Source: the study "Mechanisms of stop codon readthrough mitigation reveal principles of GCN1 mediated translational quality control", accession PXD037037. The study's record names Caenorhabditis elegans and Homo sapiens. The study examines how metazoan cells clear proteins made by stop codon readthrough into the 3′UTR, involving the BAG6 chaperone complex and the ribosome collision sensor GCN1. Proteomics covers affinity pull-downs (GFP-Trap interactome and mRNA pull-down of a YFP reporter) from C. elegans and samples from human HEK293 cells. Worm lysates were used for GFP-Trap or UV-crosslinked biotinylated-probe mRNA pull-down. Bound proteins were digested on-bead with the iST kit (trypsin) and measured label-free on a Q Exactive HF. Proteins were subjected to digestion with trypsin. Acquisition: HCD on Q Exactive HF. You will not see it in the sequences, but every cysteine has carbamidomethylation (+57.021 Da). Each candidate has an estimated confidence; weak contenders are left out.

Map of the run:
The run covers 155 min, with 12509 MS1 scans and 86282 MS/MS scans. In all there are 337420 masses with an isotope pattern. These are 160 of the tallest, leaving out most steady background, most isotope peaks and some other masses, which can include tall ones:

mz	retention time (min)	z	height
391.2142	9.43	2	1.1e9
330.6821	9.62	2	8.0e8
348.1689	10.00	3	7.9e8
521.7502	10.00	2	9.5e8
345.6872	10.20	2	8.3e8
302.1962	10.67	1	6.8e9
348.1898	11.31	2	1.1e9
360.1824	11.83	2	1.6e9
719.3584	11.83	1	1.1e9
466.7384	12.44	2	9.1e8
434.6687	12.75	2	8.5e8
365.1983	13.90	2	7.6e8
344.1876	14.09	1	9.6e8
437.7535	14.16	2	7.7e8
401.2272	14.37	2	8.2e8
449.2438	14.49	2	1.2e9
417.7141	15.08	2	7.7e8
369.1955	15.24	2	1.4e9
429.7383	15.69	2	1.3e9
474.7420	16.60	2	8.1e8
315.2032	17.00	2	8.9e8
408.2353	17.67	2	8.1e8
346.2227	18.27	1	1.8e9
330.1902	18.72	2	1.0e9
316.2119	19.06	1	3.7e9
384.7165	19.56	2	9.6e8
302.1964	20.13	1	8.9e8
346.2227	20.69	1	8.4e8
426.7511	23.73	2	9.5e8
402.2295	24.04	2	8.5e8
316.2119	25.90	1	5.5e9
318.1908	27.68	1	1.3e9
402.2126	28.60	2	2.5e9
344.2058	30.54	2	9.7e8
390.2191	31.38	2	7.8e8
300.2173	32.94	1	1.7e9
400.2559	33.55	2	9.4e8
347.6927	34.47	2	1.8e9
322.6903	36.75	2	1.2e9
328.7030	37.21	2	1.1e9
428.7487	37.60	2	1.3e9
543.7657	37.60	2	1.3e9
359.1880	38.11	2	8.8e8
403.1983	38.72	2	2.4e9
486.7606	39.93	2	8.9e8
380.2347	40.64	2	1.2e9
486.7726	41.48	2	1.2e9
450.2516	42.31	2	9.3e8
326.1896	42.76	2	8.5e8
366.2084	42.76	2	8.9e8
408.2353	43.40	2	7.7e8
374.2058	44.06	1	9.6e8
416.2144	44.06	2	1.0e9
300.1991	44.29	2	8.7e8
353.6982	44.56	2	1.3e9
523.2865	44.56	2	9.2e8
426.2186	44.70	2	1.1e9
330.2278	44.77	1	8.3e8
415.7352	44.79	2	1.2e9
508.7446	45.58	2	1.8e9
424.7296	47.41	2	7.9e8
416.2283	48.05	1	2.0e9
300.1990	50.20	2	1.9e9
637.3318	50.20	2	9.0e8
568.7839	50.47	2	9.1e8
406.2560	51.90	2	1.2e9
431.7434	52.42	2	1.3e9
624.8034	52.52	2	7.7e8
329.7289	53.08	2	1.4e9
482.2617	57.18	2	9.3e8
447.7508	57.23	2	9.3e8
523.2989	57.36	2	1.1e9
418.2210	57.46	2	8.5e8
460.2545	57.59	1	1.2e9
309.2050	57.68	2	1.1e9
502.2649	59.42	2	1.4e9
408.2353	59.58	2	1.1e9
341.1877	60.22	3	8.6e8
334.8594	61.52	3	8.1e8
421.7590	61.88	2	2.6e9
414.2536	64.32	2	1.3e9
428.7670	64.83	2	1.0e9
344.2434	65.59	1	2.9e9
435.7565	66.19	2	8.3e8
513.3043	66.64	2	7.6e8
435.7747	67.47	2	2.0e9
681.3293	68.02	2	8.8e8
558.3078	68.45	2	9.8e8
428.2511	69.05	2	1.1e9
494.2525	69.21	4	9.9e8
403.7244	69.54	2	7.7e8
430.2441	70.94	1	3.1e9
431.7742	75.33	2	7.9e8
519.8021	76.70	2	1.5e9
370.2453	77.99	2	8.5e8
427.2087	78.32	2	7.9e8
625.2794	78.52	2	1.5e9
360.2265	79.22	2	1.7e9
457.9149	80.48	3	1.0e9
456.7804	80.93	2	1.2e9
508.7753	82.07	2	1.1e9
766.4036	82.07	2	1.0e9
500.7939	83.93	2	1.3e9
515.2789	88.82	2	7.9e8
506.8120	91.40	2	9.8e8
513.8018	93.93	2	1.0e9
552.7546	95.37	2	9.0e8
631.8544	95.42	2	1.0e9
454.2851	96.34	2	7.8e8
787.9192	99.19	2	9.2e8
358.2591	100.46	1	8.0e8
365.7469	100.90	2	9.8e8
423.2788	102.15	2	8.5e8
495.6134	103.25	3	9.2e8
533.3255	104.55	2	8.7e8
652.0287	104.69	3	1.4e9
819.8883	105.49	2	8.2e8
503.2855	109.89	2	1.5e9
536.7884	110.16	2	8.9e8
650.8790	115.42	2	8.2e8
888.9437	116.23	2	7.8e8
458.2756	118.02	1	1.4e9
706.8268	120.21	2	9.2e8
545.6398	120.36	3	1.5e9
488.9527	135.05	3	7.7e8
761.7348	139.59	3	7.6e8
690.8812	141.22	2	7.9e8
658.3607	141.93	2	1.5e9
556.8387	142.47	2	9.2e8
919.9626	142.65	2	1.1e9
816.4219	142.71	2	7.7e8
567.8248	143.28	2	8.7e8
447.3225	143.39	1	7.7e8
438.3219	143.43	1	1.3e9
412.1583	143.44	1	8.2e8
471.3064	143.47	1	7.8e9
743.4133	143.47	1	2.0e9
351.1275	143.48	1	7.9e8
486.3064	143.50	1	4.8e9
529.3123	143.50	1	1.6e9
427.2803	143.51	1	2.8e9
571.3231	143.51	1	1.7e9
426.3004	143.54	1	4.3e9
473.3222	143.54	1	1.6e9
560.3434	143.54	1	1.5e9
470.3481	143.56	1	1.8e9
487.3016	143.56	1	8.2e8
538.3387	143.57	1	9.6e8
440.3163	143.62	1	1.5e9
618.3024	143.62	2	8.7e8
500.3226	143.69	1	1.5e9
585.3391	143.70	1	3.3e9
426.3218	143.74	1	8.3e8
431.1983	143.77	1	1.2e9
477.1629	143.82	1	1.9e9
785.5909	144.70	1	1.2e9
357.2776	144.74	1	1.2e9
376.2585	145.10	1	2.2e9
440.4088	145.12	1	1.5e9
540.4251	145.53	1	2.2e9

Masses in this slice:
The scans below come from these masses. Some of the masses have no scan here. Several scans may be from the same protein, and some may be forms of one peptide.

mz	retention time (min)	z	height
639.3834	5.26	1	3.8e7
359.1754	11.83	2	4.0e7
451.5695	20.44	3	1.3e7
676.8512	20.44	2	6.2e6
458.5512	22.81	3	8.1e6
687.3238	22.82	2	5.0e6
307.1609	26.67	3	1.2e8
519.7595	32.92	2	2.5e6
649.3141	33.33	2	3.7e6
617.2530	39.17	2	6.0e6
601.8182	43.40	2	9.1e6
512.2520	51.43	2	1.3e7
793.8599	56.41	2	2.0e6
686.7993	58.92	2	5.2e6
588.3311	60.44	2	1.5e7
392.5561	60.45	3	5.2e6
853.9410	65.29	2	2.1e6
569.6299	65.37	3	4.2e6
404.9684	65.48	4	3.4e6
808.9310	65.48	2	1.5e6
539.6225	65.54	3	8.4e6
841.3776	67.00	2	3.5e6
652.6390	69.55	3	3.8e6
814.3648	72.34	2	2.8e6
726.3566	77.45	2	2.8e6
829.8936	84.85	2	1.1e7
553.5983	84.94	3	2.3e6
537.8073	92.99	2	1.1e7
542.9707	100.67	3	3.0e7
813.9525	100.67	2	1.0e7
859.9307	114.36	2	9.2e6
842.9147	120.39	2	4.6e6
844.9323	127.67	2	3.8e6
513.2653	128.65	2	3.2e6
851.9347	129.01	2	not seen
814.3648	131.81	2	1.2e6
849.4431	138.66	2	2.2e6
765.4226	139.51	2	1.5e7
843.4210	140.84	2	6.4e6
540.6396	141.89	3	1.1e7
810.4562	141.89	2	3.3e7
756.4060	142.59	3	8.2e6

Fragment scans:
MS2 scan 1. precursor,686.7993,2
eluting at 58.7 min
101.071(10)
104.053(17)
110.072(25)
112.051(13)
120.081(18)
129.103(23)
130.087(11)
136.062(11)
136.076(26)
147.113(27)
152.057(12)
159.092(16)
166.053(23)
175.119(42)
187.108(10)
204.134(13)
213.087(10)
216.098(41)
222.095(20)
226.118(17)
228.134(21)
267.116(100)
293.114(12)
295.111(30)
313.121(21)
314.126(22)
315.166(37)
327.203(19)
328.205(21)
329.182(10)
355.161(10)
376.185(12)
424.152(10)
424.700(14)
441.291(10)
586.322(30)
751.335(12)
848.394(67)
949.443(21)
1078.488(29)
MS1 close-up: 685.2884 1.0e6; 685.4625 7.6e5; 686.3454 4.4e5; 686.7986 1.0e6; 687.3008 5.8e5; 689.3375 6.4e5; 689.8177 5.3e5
Peak annotations: 175.119 -> y1 +R; 751.335 -> y6; 848.394 -> y7 +P; 424.700 -> y7(2+); 949.443 -> y8 +T; 1078.488 -> y9 +E; 295.111 -> b2 +MY; 424.152 -> b3 +E; 267.116 -> a2; 293.114 -> int(YE); 104.053 -> imm(M); 136.076 -> imm(Y)
Proposed peptide: MYETPSCTIDR (confidence 0.99)

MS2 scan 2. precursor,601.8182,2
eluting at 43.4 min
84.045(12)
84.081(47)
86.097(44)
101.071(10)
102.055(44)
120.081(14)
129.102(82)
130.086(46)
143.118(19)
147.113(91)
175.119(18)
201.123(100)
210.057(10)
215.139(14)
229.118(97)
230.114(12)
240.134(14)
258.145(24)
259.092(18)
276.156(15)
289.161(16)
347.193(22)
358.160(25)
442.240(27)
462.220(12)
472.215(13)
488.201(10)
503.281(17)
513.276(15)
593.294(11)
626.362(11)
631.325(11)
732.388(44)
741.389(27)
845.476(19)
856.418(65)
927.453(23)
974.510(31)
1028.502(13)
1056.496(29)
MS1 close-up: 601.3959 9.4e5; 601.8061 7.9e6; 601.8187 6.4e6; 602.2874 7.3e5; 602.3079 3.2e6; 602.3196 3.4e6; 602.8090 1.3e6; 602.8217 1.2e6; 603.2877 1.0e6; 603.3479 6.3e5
Peak annotations: 147.113 -> y1 +K; 503.281 -> y4 +EQV; 732.388 -> y6 +TQ; 845.476 -> y7 +L; 974.510 -> y8 +E; 229.118 -> b2 +VE; 358.160 -> b3 +E; 129.102 -> y1-H2O; 130.086 -> y1-NH3; 201.123 -> a2; 215.139 -> int(LT); 230.114 -> int(TQ); 259.092 -> int(EE); 84.045 -> imm(E-H2O); 84.081 -> imm(K-NH3); 86.097 -> imm(L/I); 101.071 -> imm(Q); 102.055 -> imm(E)
Proposed peptide: VEELTQEQVK (confidence 0.99)
Apparently also in the isolation window: RLGDALDDAEK, charge 2, m/z 601.81; its peaks: 276.156 -> y2; 347.193 -> y3; 442.240 -> b4; 462.220 -> y4; 513.276 -> b5; 626.362 -> b6; 741.389 -> b7; 856.418 -> b8; 927.453 -> b9; 1056.496 -> b10

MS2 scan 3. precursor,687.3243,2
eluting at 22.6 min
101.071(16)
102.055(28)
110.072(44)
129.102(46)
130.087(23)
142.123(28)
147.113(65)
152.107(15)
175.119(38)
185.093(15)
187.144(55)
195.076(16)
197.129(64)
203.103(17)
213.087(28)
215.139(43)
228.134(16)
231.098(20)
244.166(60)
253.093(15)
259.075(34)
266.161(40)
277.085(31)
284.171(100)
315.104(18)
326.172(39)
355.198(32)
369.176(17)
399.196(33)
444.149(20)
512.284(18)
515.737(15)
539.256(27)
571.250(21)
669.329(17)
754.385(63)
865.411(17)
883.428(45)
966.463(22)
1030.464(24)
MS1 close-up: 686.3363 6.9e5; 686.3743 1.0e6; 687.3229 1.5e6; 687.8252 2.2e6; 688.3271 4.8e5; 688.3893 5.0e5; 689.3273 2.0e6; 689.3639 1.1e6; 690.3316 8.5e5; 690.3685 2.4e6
Peak annotations: 147.113 -> y1 +K; 284.171 -> y2 +H; 399.196 -> y3 +D; 512.284 -> y4 +I; 754.385 -> y7 +GGQ; 883.428 -> y8 +E; 1030.464 -> y9 +M(ox); 515.737 -> y9(2+); 215.139 -> b2 +LT; 129.102 -> y1-H2O; 130.087 -> y1-NH3; 266.161 -> y2-H2O; 865.411 -> y8-H2O; 966.463 -> y9-CH4SO; 571.250 -> y10-H2O(2+); 197.129 -> b2-H2O; 326.172 -> b3-H2O; 187.144 -> a2; 203.103 -> int(TE-CO); 213.087 -> int(TE-H2O); 231.098 -> int(TE); 253.093 -> int(DH); 259.075 -> int(EM(ox)-H2O); 277.085 -> int(EM(ox)); 101.071 -> imm(Q); 102.055 -> imm(E); 110.072 -> imm(H)
Proposed peptide: LTEM(ox)EGGQIDHK (confidence 0.99)

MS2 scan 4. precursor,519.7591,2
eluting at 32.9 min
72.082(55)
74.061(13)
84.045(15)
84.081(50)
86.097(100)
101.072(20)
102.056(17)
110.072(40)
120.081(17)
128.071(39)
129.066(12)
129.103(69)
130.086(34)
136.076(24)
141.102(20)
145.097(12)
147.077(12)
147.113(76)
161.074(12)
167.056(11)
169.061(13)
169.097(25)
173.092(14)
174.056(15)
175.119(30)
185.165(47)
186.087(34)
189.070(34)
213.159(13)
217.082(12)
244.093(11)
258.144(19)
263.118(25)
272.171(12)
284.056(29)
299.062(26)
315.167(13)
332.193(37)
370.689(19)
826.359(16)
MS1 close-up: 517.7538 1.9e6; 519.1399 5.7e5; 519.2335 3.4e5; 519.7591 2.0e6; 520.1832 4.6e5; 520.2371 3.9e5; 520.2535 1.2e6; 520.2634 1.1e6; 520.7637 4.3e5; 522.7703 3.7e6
Peak annotations: 147.113 -> y1 +K; 826.359 -> y7; 213.159 -> b2 +VL; 129.103 -> y1-H2O; 130.086 -> y1-NH3; 185.165 -> a2; 72.082 -> imm(V); 84.045 -> imm(E-H2O); 84.081 -> imm(K-NH3); 86.097 -> imm(L/I); 102.056 -> imm(E); 136.076 -> imm(Y)
Proposed peptide: VLNDESAYK (confidence 0.30)

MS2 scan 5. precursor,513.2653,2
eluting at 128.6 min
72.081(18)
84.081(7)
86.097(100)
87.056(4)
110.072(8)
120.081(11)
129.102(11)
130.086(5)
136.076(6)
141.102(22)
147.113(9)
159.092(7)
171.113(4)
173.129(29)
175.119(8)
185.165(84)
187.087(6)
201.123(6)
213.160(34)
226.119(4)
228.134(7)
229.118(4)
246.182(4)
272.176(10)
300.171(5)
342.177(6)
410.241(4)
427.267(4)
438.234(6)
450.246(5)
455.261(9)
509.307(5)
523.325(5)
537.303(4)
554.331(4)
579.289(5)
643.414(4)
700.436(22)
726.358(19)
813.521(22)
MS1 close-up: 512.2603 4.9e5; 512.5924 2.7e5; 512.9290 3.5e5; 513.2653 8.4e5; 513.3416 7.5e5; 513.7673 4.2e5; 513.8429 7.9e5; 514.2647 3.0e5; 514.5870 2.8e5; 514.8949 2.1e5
Peak annotations: 175.119 -> y1 +R; 450.246 -> y3 +FQ; 579.289 -> y4 +E; 726.358 -> y5 +F; 300.171 -> b2 +LW; 272.176 -> a2; 86.097 -> imm(L/I); 120.081 -> imm(F); 159.092 -> imm(W)
Proposed peptide: LWFEFQR (confidence 0.95)

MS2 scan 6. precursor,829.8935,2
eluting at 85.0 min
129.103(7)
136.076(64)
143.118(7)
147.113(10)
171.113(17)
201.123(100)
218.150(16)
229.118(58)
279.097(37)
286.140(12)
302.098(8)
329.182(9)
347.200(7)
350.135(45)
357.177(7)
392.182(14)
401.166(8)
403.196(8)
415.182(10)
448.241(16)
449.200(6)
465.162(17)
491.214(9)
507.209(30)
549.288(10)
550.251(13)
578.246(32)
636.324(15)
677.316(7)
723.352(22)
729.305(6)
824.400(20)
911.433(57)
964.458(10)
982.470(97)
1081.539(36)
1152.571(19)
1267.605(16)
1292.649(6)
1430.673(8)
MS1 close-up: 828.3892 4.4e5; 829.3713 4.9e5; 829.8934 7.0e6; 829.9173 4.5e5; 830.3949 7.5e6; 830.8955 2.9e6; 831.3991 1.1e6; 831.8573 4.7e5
Peak annotations: 147.113 -> y1 +K; 218.150 -> y2 +A; 448.241 -> y4 +TE; 549.288 -> y5 +T; 636.324 -> y6 +S; 723.352 -> y7 +S; 824.400 -> y8 +T; 911.433 -> y9 +S; 982.470 -> y10 +A; 1081.539 -> y11 +V; 1152.571 -> y12 +A; 1267.605 -> y13 +D; 1430.673 -> y14 +Y; 229.118 -> b2 +DI; 392.182 -> b3 +Y; 507.209 -> b4 +D; 578.246 -> b5 +A; 677.316 -> b6 +V; 129.103 -> y1-H2O; 329.182 -> y3-H2O; 964.458 -> y10-H2O; 201.123 -> a2; 550.251 -> a5; 143.118 -> int(AV-CO); 171.113 -> int(AV); 279.097 -> int(YD); 286.140 -> int(DAV); 350.135 -> int(YDA); 357.177 -> int(DAVA); 449.200 -> int(YDAV); 136.076 -> imm(Y)
Proposed peptide: DIYDAVASTSSTTEAK (confidence 0.99)

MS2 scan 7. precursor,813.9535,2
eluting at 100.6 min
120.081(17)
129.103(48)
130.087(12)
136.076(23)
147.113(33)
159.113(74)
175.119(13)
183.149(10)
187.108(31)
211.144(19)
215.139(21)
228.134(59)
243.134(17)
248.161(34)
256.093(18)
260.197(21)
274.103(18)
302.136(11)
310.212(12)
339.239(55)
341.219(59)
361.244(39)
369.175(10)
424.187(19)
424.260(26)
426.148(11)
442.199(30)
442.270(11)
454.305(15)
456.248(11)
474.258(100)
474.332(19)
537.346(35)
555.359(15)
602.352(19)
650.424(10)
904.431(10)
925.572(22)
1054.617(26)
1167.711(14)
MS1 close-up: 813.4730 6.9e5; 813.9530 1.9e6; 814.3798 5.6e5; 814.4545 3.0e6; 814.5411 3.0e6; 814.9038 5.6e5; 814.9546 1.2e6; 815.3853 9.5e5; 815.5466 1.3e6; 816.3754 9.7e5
Peak annotations: 147.113 -> y1 +K; 248.161 -> y2 +T; 474.258 -> y4 +PE; 602.352 -> y5 +K; 925.572 -> y8 +LPL; 1054.617 -> y9 +E; 1167.711 -> y10 +I; 187.108 -> b2 +SV; 302.136 -> b3 +D; 129.103 -> y1-H2O; 130.087 -> y1-NH3; 456.248 -> y4-H2O; 442.199 -> b5-H2O; 159.113 -> a2; 256.093 -> int(DGT-H2O); 274.103 -> int(DGT); 339.239 -> int(PLK)
Proposed peptide: SVDGTIELPLKPETK (confidence 0.99)

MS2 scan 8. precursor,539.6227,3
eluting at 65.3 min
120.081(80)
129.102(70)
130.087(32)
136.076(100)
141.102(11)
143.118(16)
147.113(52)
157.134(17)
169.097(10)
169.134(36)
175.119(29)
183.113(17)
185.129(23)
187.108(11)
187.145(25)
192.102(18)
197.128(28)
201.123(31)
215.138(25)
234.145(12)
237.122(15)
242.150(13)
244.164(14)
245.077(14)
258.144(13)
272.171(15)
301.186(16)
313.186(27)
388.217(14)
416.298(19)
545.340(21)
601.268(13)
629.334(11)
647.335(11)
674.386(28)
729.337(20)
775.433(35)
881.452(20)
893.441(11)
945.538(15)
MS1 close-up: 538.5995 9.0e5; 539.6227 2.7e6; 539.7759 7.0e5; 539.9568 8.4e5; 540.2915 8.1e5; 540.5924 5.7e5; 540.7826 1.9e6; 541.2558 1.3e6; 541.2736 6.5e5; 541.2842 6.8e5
Peak annotations: 147.113 -> y1 +K; 416.298 -> y3 +IR; 545.340 -> y4 +E; 674.386 -> y5 +E; 775.433 -> y6 +T; 388.217 -> y6(2+); 945.538 -> y8 +GL; 258.144 -> b2 +KE; 729.337 -> b7; 129.102 -> y1-H2O; 130.087 -> y1-NH3; 242.150 -> int(AGL)
Proposed peptide: KEDEVAGLTEEIRK (confidence 0.99)

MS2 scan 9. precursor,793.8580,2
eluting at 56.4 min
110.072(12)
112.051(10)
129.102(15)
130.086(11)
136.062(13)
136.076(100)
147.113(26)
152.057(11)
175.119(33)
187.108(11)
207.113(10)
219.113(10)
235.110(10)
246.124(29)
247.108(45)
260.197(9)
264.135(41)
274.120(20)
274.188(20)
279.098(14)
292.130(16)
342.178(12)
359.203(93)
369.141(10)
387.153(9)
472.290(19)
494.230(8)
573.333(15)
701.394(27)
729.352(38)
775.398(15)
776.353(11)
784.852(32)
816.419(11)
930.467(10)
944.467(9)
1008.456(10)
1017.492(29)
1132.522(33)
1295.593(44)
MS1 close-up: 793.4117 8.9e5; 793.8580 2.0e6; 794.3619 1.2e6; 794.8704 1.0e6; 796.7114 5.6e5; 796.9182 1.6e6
Peak annotations: 175.119 -> y1 +R; 359.203 -> y3 +PS; 472.290 -> y4 +L; 573.333 -> y5 +T; 701.394 -> y6 +Q; 816.419 -> y7 +D; 930.467 -> y8 +N; 1017.492 -> y9 +S; 1132.522 -> y10 +D; 1295.593 -> y11 +Y; 292.130 -> b2 +QY; 342.178 -> y3-NH3; 274.120 -> b2-H2O; 264.135 -> a2; 784.852 -> prec-H2O(2+); 279.098 -> int(YD); 136.076 -> imm(Y)
Proposed peptide: QYYDSNDQTLPSR (confidence 0.99)

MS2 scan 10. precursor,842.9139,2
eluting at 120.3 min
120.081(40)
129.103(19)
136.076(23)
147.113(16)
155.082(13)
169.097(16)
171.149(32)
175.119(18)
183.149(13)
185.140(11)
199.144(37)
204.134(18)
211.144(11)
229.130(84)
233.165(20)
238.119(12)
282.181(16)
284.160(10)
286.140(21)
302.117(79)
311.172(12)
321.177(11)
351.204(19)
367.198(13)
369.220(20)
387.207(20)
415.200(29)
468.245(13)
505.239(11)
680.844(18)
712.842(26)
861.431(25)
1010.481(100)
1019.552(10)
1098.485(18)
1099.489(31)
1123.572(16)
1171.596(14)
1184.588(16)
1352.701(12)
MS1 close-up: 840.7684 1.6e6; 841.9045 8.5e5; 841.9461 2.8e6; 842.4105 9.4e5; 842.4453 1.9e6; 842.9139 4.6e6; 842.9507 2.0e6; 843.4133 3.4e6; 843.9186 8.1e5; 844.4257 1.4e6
Peak annotations: 147.113 -> y1 +K; 321.177 -> y3 +SS; 1010.481 -> y9; 1123.572 -> y10 +L; 712.842 -> y13(2+) +PGM(ox); 129.103 -> y1-H2O; 680.844 -> y13-CH4SO(2+); 233.165 -> a2; 286.140 -> int(PST); 302.117 -> int(PGM(ox)); 415.200 -> int(PGM(ox)L); 120.081 -> imm(F)
Proposed peptide: LFPGM(ox)LPSTFQESSK (confidence 0.90)

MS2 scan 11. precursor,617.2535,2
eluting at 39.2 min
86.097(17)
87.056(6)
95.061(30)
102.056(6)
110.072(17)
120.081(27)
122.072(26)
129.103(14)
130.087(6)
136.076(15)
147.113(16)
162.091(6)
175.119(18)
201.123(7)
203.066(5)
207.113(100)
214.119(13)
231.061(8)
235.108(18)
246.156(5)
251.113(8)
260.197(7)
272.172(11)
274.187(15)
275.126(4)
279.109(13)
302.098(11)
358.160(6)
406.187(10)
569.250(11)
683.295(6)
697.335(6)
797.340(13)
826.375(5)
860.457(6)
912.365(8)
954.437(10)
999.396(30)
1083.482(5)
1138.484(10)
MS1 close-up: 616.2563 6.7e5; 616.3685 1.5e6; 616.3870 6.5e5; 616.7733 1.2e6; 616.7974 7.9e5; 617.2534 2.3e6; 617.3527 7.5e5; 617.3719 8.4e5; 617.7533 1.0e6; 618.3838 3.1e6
Peak annotations: 246.156 -> y2 +RA; 406.187 -> y3 +C; 569.250 -> y4 +Y; 683.295 -> y5 +N; 797.340 -> y6 +N; 912.365 -> y7 +D; 999.396 -> y8 +S; 235.108 -> b2 +SF; 207.113 -> a2; 203.066 -> int(SD); 87.056 -> imm(N); 120.081 -> imm(F); 136.076 -> imm(Y)
Proposed peptide: SFSDNNYCRA (confidence 0.99)

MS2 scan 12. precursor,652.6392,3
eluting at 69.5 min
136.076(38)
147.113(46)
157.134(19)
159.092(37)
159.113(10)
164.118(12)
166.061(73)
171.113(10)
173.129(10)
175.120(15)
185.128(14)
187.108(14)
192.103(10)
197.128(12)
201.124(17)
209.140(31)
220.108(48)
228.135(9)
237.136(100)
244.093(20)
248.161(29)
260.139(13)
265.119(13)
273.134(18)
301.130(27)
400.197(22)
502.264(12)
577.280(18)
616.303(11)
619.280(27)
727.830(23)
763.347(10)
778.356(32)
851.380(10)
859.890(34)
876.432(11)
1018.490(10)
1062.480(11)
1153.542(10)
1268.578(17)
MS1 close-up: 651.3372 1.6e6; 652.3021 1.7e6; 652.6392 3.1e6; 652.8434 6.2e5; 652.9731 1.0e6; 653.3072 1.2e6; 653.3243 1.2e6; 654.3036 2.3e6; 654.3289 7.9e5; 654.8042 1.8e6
Peak annotations: 147.113 -> y1 +K; 248.161 -> y2 +T; 1153.542 -> y9; 577.280 -> y9(2+); 1268.578 -> y10 +D; 727.830 -> y11(2+) +W; 778.356 -> y12(2+) +T; 859.890 -> y13(2+) +Y; 619.280 -> y14(3+) +H; 237.136 -> b2 +VH; 400.197 -> b3 +Y; 851.380 -> y13-NH3(2+); 209.140 -> a2; 265.119 -> int(YT); 273.134 -> int(HY-CO); 301.130 -> int(HY); 136.076 -> imm(Y); 159.092 -> imm(W)
Proposed peptide: VHYTWDEESREFQTK with an M+1 precursor (confidence 0.99)

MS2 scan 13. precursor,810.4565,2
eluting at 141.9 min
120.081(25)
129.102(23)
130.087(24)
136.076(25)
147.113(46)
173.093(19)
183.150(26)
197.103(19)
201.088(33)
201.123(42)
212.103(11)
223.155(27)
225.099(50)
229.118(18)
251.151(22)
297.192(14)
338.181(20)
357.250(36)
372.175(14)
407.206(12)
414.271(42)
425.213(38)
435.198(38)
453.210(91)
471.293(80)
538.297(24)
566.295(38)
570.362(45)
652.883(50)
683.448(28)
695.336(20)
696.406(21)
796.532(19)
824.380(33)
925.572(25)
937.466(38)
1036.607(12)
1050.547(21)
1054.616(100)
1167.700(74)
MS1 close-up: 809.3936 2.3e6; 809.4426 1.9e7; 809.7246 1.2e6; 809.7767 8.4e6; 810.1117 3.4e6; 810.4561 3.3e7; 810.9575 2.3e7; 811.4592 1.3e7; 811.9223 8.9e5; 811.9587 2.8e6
Peak annotations: 147.113 -> y1 +K; 357.250 -> y3 +PI; 414.271 -> y4 +G; 471.293 -> y5 +G; 570.362 -> y6 +V; 683.448 -> y7 +I; 796.532 -> y8 +I; 925.572 -> y9 +E; 1054.616 -> y10 +E; 1167.700 -> y11 +I; 652.883 -> y12(2+) +H; 696.406 -> y13(2+) +S; 229.118 -> b2 +DL; 453.210 -> b4 +SH; 566.295 -> b5 +I; 695.336 -> b6 +E; 824.380 -> b7 +E; 937.466 -> b8 +I; 1050.547 -> b9 +I; 129.102 -> y1-H2O; 130.087 -> y1-NH3; 1036.607 -> y10-H2O; 435.198 -> b4-H2O; 201.123 -> a2; 425.213 -> a4; 538.297 -> a5; 197.103 -> int(SH-CO); 212.103 -> int(GGP); 223.155 -> int(HI-CO); 225.099 -> int(SH); 251.151 -> int(HI); 338.181 -> int(LSH); 372.175 -> int(IEE)
Proposed peptide: DLSHIEEIIVGGPIK (confidence 0.99)

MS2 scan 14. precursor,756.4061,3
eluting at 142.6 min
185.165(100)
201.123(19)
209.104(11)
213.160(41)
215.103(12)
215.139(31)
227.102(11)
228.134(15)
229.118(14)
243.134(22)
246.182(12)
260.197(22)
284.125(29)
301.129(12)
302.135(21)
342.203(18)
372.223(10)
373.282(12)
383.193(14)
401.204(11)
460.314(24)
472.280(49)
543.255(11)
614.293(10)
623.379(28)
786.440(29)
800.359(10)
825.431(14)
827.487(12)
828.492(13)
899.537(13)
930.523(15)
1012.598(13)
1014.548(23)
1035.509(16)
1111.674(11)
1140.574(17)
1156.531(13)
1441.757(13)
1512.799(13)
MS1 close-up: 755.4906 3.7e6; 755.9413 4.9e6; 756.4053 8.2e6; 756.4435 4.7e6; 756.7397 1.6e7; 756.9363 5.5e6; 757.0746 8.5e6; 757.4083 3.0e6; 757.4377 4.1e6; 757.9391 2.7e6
Peak annotations: 260.197 -> y2 +LK; 373.282 -> y3 +L; 460.314 -> y4 +S; 623.379 -> y5 +Y; 786.440 -> y6 +Y; 1014.548 -> y8 +DL; 1441.757 -> y13; 1512.799 -> y14 +A; 825.431 -> y15(2+) +H; 213.160 -> b2 +IV; 342.203 -> b3 +E; 1140.574 -> b11; 185.165 -> a2; 201.123 -> int(SL); 209.104 -> int(HA); 215.139 -> int(EL-CO); 229.118 -> int(VE); 243.134 -> int(EL); 301.129 -> int(YH); 543.255 -> int(ELYH)
Proposed peptide: IVELYHAGEAGLDLYYSLLK (confidence 0.99)
Apparently also in the isolation window: VDSVVAILEIPEVK, charge 2, m/z 755.94; its peaks: 215.103 -> b2; 246.182 -> y2; 302.135 -> b3; 401.204 -> b4; 472.280 -> y4; 827.487 -> y7

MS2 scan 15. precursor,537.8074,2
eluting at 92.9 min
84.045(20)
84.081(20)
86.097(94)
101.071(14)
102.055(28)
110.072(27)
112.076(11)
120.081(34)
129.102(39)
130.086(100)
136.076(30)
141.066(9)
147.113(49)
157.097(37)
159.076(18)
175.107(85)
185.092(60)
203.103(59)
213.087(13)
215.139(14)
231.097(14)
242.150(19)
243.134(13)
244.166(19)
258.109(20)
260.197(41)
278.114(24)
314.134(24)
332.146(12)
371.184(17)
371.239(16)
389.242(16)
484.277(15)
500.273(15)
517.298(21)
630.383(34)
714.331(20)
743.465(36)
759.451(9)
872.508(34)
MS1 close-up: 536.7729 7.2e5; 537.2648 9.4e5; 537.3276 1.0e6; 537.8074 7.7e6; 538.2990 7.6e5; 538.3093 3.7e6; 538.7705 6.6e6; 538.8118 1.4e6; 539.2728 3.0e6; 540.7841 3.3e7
Peak annotations: 147.113 -> y1 +K; 260.197 -> y2 +L; 389.242 -> y3 +E; 517.298 -> y4 +Q; 630.383 -> y5 +L; 743.465 -> y6 +L; 872.508 -> y7 +E; 203.103 -> b2 +TT; 332.146 -> b3 +E; 129.102 -> y1-H2O; 130.086 -> y1-NH3; 500.273 -> y4-NH3; 185.092 -> b2-H2O; 314.134 -> b3-H2O; 175.107 -> a2; 213.087 -> int(TE-H2O); 215.139 -> int(EL-CO); 231.097 -> int(TE); 242.150 -> int(LQ); 243.134 -> int(EL); 258.109 -> int(QE); 484.277 -> int(ELLQ); 84.045 -> imm(E-H2O); 84.081 -> imm(K-NH3); 86.097 -> imm(L/I); 101.071 -> imm(Q); 102.055 -> imm(E)
Proposed peptide: TTELLQELK (confidence 0.99)

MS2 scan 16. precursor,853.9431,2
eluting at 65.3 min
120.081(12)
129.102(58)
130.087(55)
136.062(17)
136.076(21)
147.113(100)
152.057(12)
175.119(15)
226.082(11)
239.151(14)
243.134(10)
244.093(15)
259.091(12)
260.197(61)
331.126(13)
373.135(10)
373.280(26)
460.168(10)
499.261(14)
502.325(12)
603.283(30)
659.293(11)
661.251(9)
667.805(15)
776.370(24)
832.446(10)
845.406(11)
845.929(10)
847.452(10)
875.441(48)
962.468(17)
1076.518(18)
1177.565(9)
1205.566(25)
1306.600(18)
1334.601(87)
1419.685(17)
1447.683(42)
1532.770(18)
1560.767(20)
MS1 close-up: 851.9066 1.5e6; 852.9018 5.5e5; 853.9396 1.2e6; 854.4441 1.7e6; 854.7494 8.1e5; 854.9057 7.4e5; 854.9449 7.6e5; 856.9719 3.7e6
Peak annotations: 147.113 -> y1 +K; 260.197 -> y2 +L; 373.280 -> y3 +L; 502.325 -> y4 +E; 832.446 -> y7 +SNE; 499.261 -> b4; 776.370 -> b7 +GGY; 875.441 -> b8 +V; 962.468 -> b9 +S; 1076.518 -> b10 +N; 1205.566 -> b11 +E; 603.283 -> b11(2+); 1334.601 -> b12 +E; 667.805 -> b12(2+); 1447.683 -> b13 +L; 1560.767 -> b14 +L; 129.102 -> y1-H2O; 130.087 -> y1-NH3; 239.151 -> b2-NH3; 659.293 -> b12-NH3(2+); 1177.565 -> a11; 1306.600 -> a12; 1419.685 -> a13; 1532.770 -> a14; 226.082 -> int(NE-H2O); 243.134 -> int(EL); 244.093 -> int(NE); 259.091 -> int(EE); 331.126 -> int(SNE); 373.135 -> int(NEE); 460.168 -> int(SNEE); 136.076 -> imm(Y)
Proposed peptide: VRNEGGYVSNEELLK (confidence 0.99)

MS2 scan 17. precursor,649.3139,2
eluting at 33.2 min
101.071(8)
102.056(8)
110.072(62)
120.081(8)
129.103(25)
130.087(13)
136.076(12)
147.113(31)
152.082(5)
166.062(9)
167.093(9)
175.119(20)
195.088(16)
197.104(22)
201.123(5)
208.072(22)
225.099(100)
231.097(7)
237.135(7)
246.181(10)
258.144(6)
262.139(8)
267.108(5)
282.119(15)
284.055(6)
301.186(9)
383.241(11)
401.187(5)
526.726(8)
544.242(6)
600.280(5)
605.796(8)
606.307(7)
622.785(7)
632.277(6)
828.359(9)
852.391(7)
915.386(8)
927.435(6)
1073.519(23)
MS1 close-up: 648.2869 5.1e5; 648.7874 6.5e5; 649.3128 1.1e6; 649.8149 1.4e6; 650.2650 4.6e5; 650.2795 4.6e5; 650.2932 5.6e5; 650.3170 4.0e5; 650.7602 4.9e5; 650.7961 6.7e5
Peak annotations: 147.113 -> y1 +K; 246.181 -> y2 +V; 383.241 -> y3 +H; 1073.519 -> y9; 605.796 -> y10(2+) +H; 225.099 -> b2 +SH; 282.119 -> b3 +G; 915.386 -> b8; 526.726 -> b9(2+) +H; 129.103 -> y1-H2O; 130.087 -> y1-NH3; 197.104 -> a2; 167.093 -> int(HG-CO); 195.088 -> int(HG); 237.135 -> int(HV); 267.108 -> int(EH); 102.056 -> imm(E); 110.072 -> imm(H); 120.081 -> imm(F)
Proposed peptide: SHGFEVEEHVK (confidence 0.99)

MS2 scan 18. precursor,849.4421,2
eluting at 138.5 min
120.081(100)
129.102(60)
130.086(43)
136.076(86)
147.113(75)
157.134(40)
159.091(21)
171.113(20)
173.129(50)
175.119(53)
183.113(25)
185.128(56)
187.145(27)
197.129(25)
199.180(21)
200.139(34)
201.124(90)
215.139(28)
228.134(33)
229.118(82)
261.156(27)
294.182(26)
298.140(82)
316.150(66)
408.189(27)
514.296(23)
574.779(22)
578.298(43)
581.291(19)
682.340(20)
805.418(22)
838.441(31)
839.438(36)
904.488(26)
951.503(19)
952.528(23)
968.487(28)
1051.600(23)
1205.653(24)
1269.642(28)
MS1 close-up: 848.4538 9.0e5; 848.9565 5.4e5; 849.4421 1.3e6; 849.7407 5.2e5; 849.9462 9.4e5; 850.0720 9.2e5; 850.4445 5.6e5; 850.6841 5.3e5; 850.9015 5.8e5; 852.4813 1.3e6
Peak annotations: 147.113 -> y1 +K; 261.156 -> y2 +N; 408.189 -> y3 +M(ox); 578.298 -> y5 +GL; 805.418 -> y7 +NI; 968.487 -> y8 +Y; 1269.642 -> y11 +STL; 229.118 -> b2 +LN(deam); 316.150 -> b3 +S; 129.102 -> y1-H2O; 130.086 -> y1-NH3; 514.296 -> y5-CH4SO; 904.488 -> y8-CH4SO; 1205.653 -> y11-CH4SO; 298.140 -> b3-H2O; 201.124 -> a2; 171.113 -> int(IG); 187.145 -> int(TL-CO); 197.129 -> int(TL-H2O); 200.139 -> int(NI-CO); 215.139 -> int(TL); 228.134 -> int(NI); 136.076 -> imm(Y)
Proposed peptide: LN(deam)SISTLYNIGLM(ox)NK (confidence 0.98)

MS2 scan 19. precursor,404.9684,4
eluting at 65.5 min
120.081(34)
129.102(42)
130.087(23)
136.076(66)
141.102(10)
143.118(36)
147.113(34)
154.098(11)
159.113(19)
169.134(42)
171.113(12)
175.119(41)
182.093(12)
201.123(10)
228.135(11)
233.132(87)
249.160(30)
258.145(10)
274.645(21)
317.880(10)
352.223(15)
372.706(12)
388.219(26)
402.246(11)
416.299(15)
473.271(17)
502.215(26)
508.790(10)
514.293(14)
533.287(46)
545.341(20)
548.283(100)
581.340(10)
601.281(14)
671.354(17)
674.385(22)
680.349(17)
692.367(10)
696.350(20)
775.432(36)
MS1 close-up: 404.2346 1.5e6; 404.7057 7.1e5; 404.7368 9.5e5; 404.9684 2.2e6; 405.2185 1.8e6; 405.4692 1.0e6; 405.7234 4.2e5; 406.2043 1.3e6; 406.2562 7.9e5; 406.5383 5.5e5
The same neutral mass as scan 8, in a different charge state and at about the same time. The peaks in common include scan 8's b2, y1, y3, y4, y5, y6 and y6(2+).
Peak annotations: 147.113 -> y1 +K; 416.299 -> y3 +IR; 545.341 -> y4 +E; 674.385 -> y5 +E; 775.432 -> y6 +T; 388.219 -> y6(2+); 473.271 -> y8(2+) +GL; 508.790 -> y9(2+) +A; 258.145 -> b2 +KE; 502.215 -> b4 +DE; 601.281 -> b5 +V; 129.102 -> y1-H2O; 130.087 -> y1-NH3; 671.354 -> y12-H2O(2+); 228.135 -> int(VAG)
Proposed peptide: KEDEVAGLTEEIRK (confidence 0.99)

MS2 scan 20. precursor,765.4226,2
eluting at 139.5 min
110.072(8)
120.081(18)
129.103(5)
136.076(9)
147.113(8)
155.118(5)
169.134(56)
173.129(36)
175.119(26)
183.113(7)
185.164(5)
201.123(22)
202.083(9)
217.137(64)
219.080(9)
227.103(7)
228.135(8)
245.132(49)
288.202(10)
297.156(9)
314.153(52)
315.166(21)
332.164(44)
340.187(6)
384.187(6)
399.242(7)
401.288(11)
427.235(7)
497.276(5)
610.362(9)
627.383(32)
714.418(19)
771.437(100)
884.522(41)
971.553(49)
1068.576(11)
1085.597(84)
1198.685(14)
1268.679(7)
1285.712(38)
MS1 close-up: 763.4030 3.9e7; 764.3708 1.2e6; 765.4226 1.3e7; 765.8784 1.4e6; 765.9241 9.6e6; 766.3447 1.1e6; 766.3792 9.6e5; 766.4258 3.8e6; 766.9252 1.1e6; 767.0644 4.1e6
Peak annotations: 175.119 -> y1 +R; 288.202 -> y2 +L; 401.288 -> y3 +I; 627.383 -> y5 +PE; 714.418 -> y6 +S; 771.437 -> y7 +G; 884.522 -> y8 +L; 971.553 -> y9 +S; 1085.597 -> y10 +N; 1198.685 -> y11 +I; 1285.712 -> y12 +S; 245.132 -> b2 +LM; 332.164 -> b3 +S; 610.362 -> y5-NH3; 1068.576 -> y10-NH3; 1268.679 -> y12-NH3; 314.153 -> b3-H2O; 427.235 -> b4-H2O; 217.137 -> a2; 173.129 -> int(SI-CO); 183.113 -> int(SI-H2O); 201.123 -> int(SI); 202.083 -> int(NS); 219.080 -> int(MS); 227.103 -> int(PE); 228.135 -> int(IN); 297.156 -> int(SIN-H2O); 315.166 -> int(SIN); 340.187 -> int(PEI)
Proposed peptide: LMSINSLGSPEILR (confidence 0.99)

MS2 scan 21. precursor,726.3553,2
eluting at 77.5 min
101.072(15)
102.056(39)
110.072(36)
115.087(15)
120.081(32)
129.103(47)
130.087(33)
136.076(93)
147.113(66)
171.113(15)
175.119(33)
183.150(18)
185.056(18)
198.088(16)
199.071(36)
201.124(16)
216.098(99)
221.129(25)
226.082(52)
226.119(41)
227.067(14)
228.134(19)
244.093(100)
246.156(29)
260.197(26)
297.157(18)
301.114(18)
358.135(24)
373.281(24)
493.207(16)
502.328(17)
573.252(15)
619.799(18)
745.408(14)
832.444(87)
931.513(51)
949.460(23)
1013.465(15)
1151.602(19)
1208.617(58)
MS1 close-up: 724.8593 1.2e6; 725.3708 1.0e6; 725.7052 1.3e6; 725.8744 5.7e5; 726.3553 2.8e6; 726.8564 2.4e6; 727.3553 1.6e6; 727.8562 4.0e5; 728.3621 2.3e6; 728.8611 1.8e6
Against scan 16, this peptide measures about 255.18 Da lighter. The peaks in common include that scan's y1, y2, y3, y4 and y7. Shifted by that mass: scan 16's b4 to 244.093 (b2 here).
Peak annotations: 147.113 -> y1 +K; 260.197 -> y2 +L; 373.281 -> y3 +L; 502.328 -> y4 +E; 745.408 -> y6 +NE; 832.444 -> y7 +S; 931.513 -> y8 +V; 1151.602 -> y10 +GY; 1208.617 -> y11 +G; 244.093 -> b2 +NE; 301.114 -> b3 +G; 358.135 -> b4 +G; 129.103 -> y1-H2O; 130.087 -> y1-NH3; 226.082 -> b2-H2O; 227.067 -> b2-NH3; 216.098 -> a2; 102.056 -> imm(E); 136.076 -> imm(Y)
Proposed peptide: NEGGYVSNEELLK (confidence 0.99)

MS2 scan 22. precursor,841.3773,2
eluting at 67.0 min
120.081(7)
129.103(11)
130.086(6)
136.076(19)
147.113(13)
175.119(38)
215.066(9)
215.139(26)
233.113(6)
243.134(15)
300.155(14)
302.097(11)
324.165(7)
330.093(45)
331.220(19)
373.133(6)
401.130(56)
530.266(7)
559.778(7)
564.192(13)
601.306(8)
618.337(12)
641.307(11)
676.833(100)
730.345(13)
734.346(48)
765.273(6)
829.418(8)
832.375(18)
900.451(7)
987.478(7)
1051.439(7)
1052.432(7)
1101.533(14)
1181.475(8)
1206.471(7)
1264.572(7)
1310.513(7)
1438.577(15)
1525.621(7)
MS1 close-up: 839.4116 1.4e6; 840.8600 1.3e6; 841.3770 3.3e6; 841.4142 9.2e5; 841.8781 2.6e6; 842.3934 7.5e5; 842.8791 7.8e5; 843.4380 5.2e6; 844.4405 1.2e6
Peak annotations: 175.119 -> y1 +R; 331.220 -> y2 +R; 618.337 -> y5 +ASE; 559.778 -> y10(2+); 641.307 -> y11(2+) +Y; 676.833 -> y12(2+) +A; 734.346 -> y13(2+) +D; 215.066 -> b2 +(ac)-GD; 330.093 -> b3 +D; 401.130 -> b4 +A; 564.192 -> b5 +Y; 765.273 -> b7 +NS; 530.266 -> y4-NH3; 601.306 -> y5-NH3; 730.345 -> y6-NH3; 829.418 -> y7-NH3; 900.451 -> y8-NH3; 987.478 -> y9-NH3; 1101.533 -> y10-NH3; 302.097 -> a3; 373.133 -> a4; 832.375 -> prec-H2O(2+); 300.155 -> int(AVE); 136.076 -> imm(Y)
Proposed peptide: (ac)-GDDAYNSAVEASERR (confidence 0.99)

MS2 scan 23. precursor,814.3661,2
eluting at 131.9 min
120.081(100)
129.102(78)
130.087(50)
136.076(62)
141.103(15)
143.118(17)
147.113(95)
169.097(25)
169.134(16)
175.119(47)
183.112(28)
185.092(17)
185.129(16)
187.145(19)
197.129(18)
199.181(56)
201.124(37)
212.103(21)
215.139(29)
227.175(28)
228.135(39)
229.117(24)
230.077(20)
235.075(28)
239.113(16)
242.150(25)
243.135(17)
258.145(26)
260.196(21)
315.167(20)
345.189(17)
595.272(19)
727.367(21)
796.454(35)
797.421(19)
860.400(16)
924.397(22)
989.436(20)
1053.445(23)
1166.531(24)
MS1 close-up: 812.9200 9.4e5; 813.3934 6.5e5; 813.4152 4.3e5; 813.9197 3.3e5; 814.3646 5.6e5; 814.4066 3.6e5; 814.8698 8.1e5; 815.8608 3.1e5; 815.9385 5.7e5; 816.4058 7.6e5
Peak annotations: 147.113 -> y1 +K; 595.272 -> y5; 924.397 -> y8 +DVD; 1053.445 -> y9 +E; 1166.531 -> y10 +I; 228.135 -> b2 +LN; 315.167 -> b3 +S; 129.102 -> y1-H2O; 130.087 -> y1-NH3; 860.400 -> y8-CH4SO
Proposed peptide: LNSM(ox)IEDVDSM(ox)VDK (confidence 0.99)

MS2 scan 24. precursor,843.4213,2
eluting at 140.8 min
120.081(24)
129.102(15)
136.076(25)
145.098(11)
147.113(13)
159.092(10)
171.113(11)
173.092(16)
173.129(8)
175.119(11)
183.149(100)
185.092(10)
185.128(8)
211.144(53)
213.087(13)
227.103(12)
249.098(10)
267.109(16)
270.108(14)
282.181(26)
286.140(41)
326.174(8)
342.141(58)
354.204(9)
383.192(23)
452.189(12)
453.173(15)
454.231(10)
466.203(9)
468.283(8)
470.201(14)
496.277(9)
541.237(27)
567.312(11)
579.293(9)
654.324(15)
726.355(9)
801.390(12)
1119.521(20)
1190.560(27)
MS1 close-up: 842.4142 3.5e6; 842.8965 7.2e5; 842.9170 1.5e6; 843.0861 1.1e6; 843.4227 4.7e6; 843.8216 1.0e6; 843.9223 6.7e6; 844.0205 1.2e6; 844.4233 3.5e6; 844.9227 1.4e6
Peak annotations: 342.141 -> y3 +HEG; 470.201 -> y4 +Q; 541.237 -> y5 +A; 654.324 -> y6 +L; 801.390 -> y7 +F; 1119.521 -> y10 +GNF; 1190.560 -> y11 +A; 171.113 -> b2 +LG; 286.140 -> b3 +D; 383.192 -> b4 +P; 496.277 -> b5 +I; 567.312 -> b6 +A; 452.189 -> y4-H2O; 453.173 -> y4-NH3; 468.283 -> a5; 183.149 -> int(PI-CO); 185.092 -> int(DP-CO); 185.128 -> int(IA); 211.144 -> int(PI); 213.087 -> int(DP); 249.098 -> int(HE-H2O); 267.109 -> int(HE); 270.108 -> int(GDP); 282.181 -> int(PIA); 326.174 -> int(DPI); 466.203 -> int(AQHE); 120.081 -> imm(F)
Proposed peptide: LGDPIAGNFFLAQHEG (confidence 0.99)

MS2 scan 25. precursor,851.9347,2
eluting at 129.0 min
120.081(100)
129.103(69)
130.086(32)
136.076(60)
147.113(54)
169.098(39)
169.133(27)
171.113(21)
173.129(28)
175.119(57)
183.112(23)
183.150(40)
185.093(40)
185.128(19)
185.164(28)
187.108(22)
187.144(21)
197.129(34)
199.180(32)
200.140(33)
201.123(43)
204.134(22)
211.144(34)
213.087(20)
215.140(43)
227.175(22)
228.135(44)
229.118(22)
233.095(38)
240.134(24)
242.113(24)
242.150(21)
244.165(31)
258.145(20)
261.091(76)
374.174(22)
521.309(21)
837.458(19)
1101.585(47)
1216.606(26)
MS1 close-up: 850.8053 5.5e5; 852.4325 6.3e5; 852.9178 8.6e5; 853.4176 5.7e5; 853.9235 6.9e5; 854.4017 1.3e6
Peak annotations: 147.113 -> y1 +K; 1101.585 -> y10; 1216.606 -> y11 +D; 261.091 -> b2 +EM; 374.174 -> b3 +L; 129.103 -> y1-H2O; 130.086 -> y1-NH3; 233.095 -> a2
Proposed peptide: EMLIDPTVENSVDLK (confidence 0.90)

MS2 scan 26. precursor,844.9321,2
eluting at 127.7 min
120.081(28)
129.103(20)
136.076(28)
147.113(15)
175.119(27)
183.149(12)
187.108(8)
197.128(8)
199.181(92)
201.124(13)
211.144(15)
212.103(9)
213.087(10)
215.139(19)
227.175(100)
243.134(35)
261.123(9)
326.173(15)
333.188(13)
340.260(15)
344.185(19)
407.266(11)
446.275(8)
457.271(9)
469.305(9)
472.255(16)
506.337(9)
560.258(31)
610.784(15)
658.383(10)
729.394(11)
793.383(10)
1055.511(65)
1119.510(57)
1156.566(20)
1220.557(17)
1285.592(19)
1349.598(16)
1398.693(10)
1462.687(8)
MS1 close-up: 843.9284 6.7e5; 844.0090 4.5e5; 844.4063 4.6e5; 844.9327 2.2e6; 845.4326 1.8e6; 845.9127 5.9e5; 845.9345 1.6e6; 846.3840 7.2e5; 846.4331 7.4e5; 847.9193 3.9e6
Peak annotations: 175.119 -> y1 +R; 333.188 -> y3 +AS; 446.275 -> y4 +I; 793.383 -> y7 +AM(ox)E; 1119.510 -> y10 +PND; 560.258 -> y10(2+); 1220.557 -> y11 +T; 610.784 -> y11(2+); 1349.598 -> y12 +E; 1462.687 -> y13 +I; 227.175 -> b2 +LI; 340.260 -> b3 +I; 469.305 -> b4 +E; 729.394 -> y7-CH4SO; 1055.511 -> y10-CH4SO; 1156.566 -> y11-CH4SO; 1398.693 -> y13-CH4SO; 199.181 -> a2; 212.103 -> int(PN); 215.139 -> int(IE-CO); 243.134 -> int(IE); 326.173 -> int(IET-H2O); 344.185 -> int(IET)
Proposed peptide: LIIETPNDAM(ox)EIASR (confidence 0.99)

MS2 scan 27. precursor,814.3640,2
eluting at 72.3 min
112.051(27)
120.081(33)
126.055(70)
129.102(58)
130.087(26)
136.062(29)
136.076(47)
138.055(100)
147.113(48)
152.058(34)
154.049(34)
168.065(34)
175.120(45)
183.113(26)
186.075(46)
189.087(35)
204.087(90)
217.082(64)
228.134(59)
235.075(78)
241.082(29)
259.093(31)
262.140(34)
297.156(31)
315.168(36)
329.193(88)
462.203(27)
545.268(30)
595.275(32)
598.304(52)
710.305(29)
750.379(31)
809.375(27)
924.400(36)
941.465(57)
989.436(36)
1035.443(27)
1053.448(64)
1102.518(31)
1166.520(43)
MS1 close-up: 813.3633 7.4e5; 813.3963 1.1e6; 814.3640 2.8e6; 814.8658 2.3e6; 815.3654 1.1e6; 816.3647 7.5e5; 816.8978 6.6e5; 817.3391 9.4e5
Same precursor as scan 23, but 60 min earlier. Recurring here: scan 23's b2, b3, y1, y5, y8, y9 and y10.
Peak annotations: 147.113 -> y1 +K; 262.140 -> y2 +D; 595.275 -> y5 +SM(ox)V; 710.305 -> y6 +D; 809.375 -> y7 +V; 924.400 -> y8 +D; 1053.448 -> y9 +E; 1166.520 -> y10 +I; 228.134 -> b2 +LN; 315.168 -> b3 +S; 462.203 -> b4 +M(ox); 129.102 -> y1-H2O; 130.087 -> y1-NH3; 1035.443 -> y9-H2O; 297.156 -> b3-H2O
Proposed peptide: LNSM(ox)IEDVDSM(ox)VDK (confidence 0.99)

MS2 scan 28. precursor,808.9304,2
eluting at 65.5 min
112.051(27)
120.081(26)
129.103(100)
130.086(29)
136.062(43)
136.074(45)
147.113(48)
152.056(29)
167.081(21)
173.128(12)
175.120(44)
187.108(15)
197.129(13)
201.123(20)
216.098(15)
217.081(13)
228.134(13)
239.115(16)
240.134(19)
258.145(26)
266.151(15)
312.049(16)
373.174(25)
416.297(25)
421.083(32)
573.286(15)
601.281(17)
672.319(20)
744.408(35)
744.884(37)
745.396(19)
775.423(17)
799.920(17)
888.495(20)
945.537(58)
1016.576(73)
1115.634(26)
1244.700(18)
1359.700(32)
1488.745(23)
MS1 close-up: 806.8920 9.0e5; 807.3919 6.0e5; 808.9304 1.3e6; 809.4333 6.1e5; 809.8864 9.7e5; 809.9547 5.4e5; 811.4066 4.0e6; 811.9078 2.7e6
The same neutral mass as scan 8, at another charge and at about the same time. The peaks in common include that scan's b2, y1, y3, y6 and y8.
Peak annotations: 147.113 -> y1 +K; 416.297 -> y3 +IR; 775.423 -> y6 +TEE; 945.537 -> y8 +GL; 1016.576 -> y9 +A; 1115.634 -> y10 +V; 1244.700 -> y11 +E; 1359.700 -> y12 +D; 1488.745 -> y13 +E; 744.884 -> y13(2+); 258.145 -> b2 +KE; 373.174 -> b3 +D; 601.281 -> b5 +EV; 672.319 -> b6 +A; 129.103 -> y1-H2O; 130.086 -> y1-NH3; 240.134 -> b2-H2O; 573.286 -> a5; 799.920 -> prec-H2O(2+); 228.134 -> int(VAG)
Proposed peptide: KEDEVAGLTEEIRK (confidence 0.99)

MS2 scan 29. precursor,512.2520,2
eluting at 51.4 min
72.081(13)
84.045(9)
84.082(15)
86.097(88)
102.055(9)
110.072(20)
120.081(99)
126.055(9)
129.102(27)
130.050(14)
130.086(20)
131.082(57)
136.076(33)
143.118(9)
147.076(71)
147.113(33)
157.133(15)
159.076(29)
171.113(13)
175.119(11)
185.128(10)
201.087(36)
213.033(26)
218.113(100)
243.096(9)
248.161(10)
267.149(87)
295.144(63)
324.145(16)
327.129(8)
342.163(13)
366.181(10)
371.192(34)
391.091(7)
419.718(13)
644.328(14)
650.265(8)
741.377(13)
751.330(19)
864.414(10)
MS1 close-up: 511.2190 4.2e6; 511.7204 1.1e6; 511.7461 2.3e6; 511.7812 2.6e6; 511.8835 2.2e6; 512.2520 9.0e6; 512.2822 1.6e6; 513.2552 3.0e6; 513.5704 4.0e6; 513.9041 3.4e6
Peak annotations: 147.113 -> y1 +K; 248.161 -> y2 +T; 751.330 -> y6; 864.414 -> y7 +L; 159.076 -> b2 +SA; 129.102 -> y1-H2O; 130.086 -> y1-NH3; 131.082 -> a2; 391.091 -> int(DDC); 84.082 -> imm(K-NH3); 86.097 -> imm(L/I)
Proposed peptide: SALDDCLTK with an M+1 precursor (confidence 0.60)

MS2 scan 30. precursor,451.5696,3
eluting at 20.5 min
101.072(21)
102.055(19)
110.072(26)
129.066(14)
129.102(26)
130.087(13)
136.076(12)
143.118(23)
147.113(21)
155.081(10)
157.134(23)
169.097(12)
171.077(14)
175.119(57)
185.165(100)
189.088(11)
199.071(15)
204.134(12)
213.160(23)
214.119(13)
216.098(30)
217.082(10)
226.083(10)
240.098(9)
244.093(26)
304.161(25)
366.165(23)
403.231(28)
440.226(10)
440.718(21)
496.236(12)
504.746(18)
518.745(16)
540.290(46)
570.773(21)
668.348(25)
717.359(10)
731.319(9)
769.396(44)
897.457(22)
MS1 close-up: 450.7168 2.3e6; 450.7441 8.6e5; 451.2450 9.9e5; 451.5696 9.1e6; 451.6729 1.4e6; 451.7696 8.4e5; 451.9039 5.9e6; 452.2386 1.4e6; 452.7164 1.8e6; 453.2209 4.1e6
Peak annotations: 175.119 -> y1 +R; 304.161 -> y2 +E; 403.231 -> y3 +V; 540.290 -> y4 +H; 668.348 -> y5 +Q; 769.396 -> y6 +T; 897.457 -> y7 +Q; 570.773 -> y9(2+) +NE; 213.160 -> b2 +IV; 440.226 -> y7-H2O(2+); 440.718 -> y7-NH3(2+); 504.746 -> y8-H2O(2+); 185.165 -> a2; 214.119 -> int(VN); 216.098 -> int(NE-CO); 226.083 -> int(NE-H2O); 244.093 -> int(NE); 101.072 -> imm(Q); 102.055 -> imm(E); 110.072 -> imm(H)
Proposed peptide: IVNEQTQHVER (confidence 0.99)

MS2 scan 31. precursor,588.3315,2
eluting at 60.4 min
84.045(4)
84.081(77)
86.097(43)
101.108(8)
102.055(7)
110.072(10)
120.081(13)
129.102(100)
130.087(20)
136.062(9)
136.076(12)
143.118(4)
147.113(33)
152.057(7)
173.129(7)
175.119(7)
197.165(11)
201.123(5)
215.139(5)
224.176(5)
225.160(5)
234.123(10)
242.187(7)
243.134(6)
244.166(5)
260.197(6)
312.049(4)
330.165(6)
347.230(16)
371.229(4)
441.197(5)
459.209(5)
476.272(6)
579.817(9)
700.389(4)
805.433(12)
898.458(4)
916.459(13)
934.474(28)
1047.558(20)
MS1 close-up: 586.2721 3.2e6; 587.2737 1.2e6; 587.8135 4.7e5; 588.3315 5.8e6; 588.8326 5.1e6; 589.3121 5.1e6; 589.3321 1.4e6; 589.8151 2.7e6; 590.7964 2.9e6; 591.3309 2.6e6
Peak annotations: 147.113 -> y1 +K; 260.197 -> y2 +I; 347.230 -> y3 +S; 476.272 -> y4 +E; 805.433 -> y7 +SEL; 934.474 -> y8 +E; 1047.558 -> y9 +L; 242.187 -> b2 +KL; 371.229 -> b3 +E; 700.389 -> b6 +SEL; 916.459 -> b8 +ES; 129.102 -> y1-H2O; 130.087 -> y1-NH3; 224.176 -> b2-H2O; 225.160 -> b2-NH3; 898.458 -> b8-H2O; 101.108 -> a1; 579.817 -> prec-NH3(2+); 173.129 -> int(SI-CO); 201.123 -> int(SI); 215.139 -> int(LE-CO); 243.134 -> int(LE); 330.165 -> int(LES); 459.209 -> int(LESE); 84.045 -> imm(E-H2O); 84.081 -> imm(K-NH3); 86.097 -> imm(L/I); 102.055 -> imm(E)
Proposed peptide: KLESELESIK (confidence 0.99)

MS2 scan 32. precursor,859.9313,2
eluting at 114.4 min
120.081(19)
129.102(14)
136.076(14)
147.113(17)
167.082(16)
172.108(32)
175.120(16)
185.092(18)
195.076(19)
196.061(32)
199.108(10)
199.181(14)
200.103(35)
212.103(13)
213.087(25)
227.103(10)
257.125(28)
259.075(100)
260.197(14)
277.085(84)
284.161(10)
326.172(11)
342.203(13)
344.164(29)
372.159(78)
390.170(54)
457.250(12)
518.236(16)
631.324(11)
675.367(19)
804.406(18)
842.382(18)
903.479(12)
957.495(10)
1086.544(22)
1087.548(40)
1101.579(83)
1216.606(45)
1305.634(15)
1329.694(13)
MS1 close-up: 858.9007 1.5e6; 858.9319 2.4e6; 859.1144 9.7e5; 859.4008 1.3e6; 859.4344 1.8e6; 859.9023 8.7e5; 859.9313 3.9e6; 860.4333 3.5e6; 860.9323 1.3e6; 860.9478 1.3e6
Relative to scan 25, this peptide measures about 15.99 Da heavier. Recurring here: scan 25's y1, y10 and y11. Shifted by that mass: scan 25's b2 to 277.085, b3 to 390.170.
Peak annotations: 147.113 -> y1 +K; 260.197 -> y2 +L; 675.367 -> y6; 804.406 -> y7 +E; 903.479 -> y8 +V; 1101.579 -> y10 +PT; 1216.606 -> y11 +D; 1329.694 -> y12 +I; 277.085 -> b2 +EM(ox); 390.170 -> b3 +L; 129.102 -> y1-H2O; 213.087 -> b2-CH4SO; 259.075 -> b2-H2O; 326.172 -> b3-CH4SO; 372.159 -> b3-H2O; 199.108 -> int(PT); 342.203 -> int(LID)
Proposed peptide: EM(ox)LIDPTVENSVDLK (confidence 0.99)

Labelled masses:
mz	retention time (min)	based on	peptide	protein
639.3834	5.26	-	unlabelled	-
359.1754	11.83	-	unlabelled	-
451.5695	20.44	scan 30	IVNEQTQHVER	pals-14
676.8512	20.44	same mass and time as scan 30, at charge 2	IVNEQTQHVER	pals-14
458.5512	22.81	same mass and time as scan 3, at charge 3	LTEM(ox)EGGQIDHK	letm-1
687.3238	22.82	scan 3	LTEM(ox)EGGQIDHK	letm-1
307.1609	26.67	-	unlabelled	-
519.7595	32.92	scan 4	VLNDESAYK (only a guess)	DUF19 domain-containing protein (O17891), if the peptide is right
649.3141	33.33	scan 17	SHGFEVEEHVK	catp-8
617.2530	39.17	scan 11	SFSDNNYCRA	DUF19 domain-containing protein (O17891)
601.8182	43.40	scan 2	VEELTQEQVK	tag-321
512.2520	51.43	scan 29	SALDDCLTK with an M+1 precursor (uncertain)	tag-321, if the peptide is right
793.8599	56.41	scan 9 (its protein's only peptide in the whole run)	QYYDSNDQTLPSR	prg-1 (rests on one peptide)
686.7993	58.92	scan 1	MYETPSCTIDR	DUF19 domain-containing protein (O17891)
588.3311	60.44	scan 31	KLESELESIK	pals-14
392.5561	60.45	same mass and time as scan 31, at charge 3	KLESELESIK	pals-14
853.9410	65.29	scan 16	VRNEGGYVSNEELLK	letm-1
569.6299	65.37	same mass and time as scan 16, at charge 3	VRNEGGYVSNEELLK	letm-1
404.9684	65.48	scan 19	KEDEVAGLTEEIRK	letm-1
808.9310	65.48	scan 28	KEDEVAGLTEEIRK	letm-1
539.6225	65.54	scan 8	KEDEVAGLTEEIRK	letm-1
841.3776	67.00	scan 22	(ac)-GDDAYNSAVEASERR	pals-14
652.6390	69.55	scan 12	VHYTWDEESREFQTK with an M+1 precursor	catp-8
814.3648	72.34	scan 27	LNSM(ox)IEDVDSM(ox)VDK	letm-1
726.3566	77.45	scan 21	NEGGYVSNEELLK	letm-1
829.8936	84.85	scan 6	DIYDAVASTSSTTEAK	letm-1
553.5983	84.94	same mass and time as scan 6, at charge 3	DIYDAVASTSSTTEAK	letm-1
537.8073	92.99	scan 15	TTELLQELK	pals-14
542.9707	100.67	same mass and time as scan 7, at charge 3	SVDGTIELPLKPETK	catp-8
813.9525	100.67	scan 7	SVDGTIELPLKPETK	catp-8
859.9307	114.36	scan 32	EM(ox)LIDPTVENSVDLK	letm-1
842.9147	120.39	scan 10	LFPGM(ox)LPSTFQESSK	letm-1
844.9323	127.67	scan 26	LIIETPNDAM(ox)EIASR	tag-321
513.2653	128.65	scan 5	LWFEFQR	catp-8
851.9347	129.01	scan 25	EMLIDPTVENSVDLK	letm-1
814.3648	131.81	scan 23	LNSM(ox)IEDVDSM(ox)VDK	letm-1
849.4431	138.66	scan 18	LN(deam)SISTLYNIGLM(ox)NK	DUF19 domain-containing protein (O17891)
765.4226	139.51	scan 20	LMSINSLGSPEILR	letm-1
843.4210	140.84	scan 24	LGDPIAGNFFLAQHEG	Phosphatidylethanolamine-binding protein (Q9XW37)
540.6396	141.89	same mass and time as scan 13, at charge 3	DLSHIEEIIVGGPIK	letm-1
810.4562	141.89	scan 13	DLSHIEEIIVGGPIK	letm-1
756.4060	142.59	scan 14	IVELYHAGEAGLDLYYSLLK	DUF19 domain-containing protein (O17891)

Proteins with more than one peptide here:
- Scans 1, 11, 14 and 18: 4 peptides of DUF19 domain-containing protein (CELE_F55B11.2, O17891). These scans cover residues 60-74, 171-201 and 211-220 of its 220 residues. Scan 4 may belong here too.
- Scans 2 and 26: 2 peptides of Transmembrane protein 65 (tag-321, Q95QS6). These scans cover residues 44-58 and 83-92 of its 224 residues. Scan 29 may belong here too.
- Scans 3, 6, 8, 10, 13, 16, 19, 20, 21, 23, 25, 27, 28 and 32: 10 peptides of Mitochondrial proton/calcium exchanger protein (letm-1, Q9XVM0). These scans cover residues 169-183, 233-247, 272-285, 393-404, 467-482, 505-519, 562-575, 585-599 and 682-695 of its 784 residues.
- Scans 5, 7, 12 and 17: 4 peptides of Probable manganese-transporting ATPase catp-8 (catp-8, P90747). These scans cover residues 120-141, 155-165 and 739-753 of its 1178 residues.
- Scans 15, 22, 30 and 31: 4 peptides of Protein containing ALS2cr12 (ALS2CR12) signature (pals-14, G5ED04). These scans cover residues 2-16, 35-45, 92-101 and 210-218 of its 355 residues.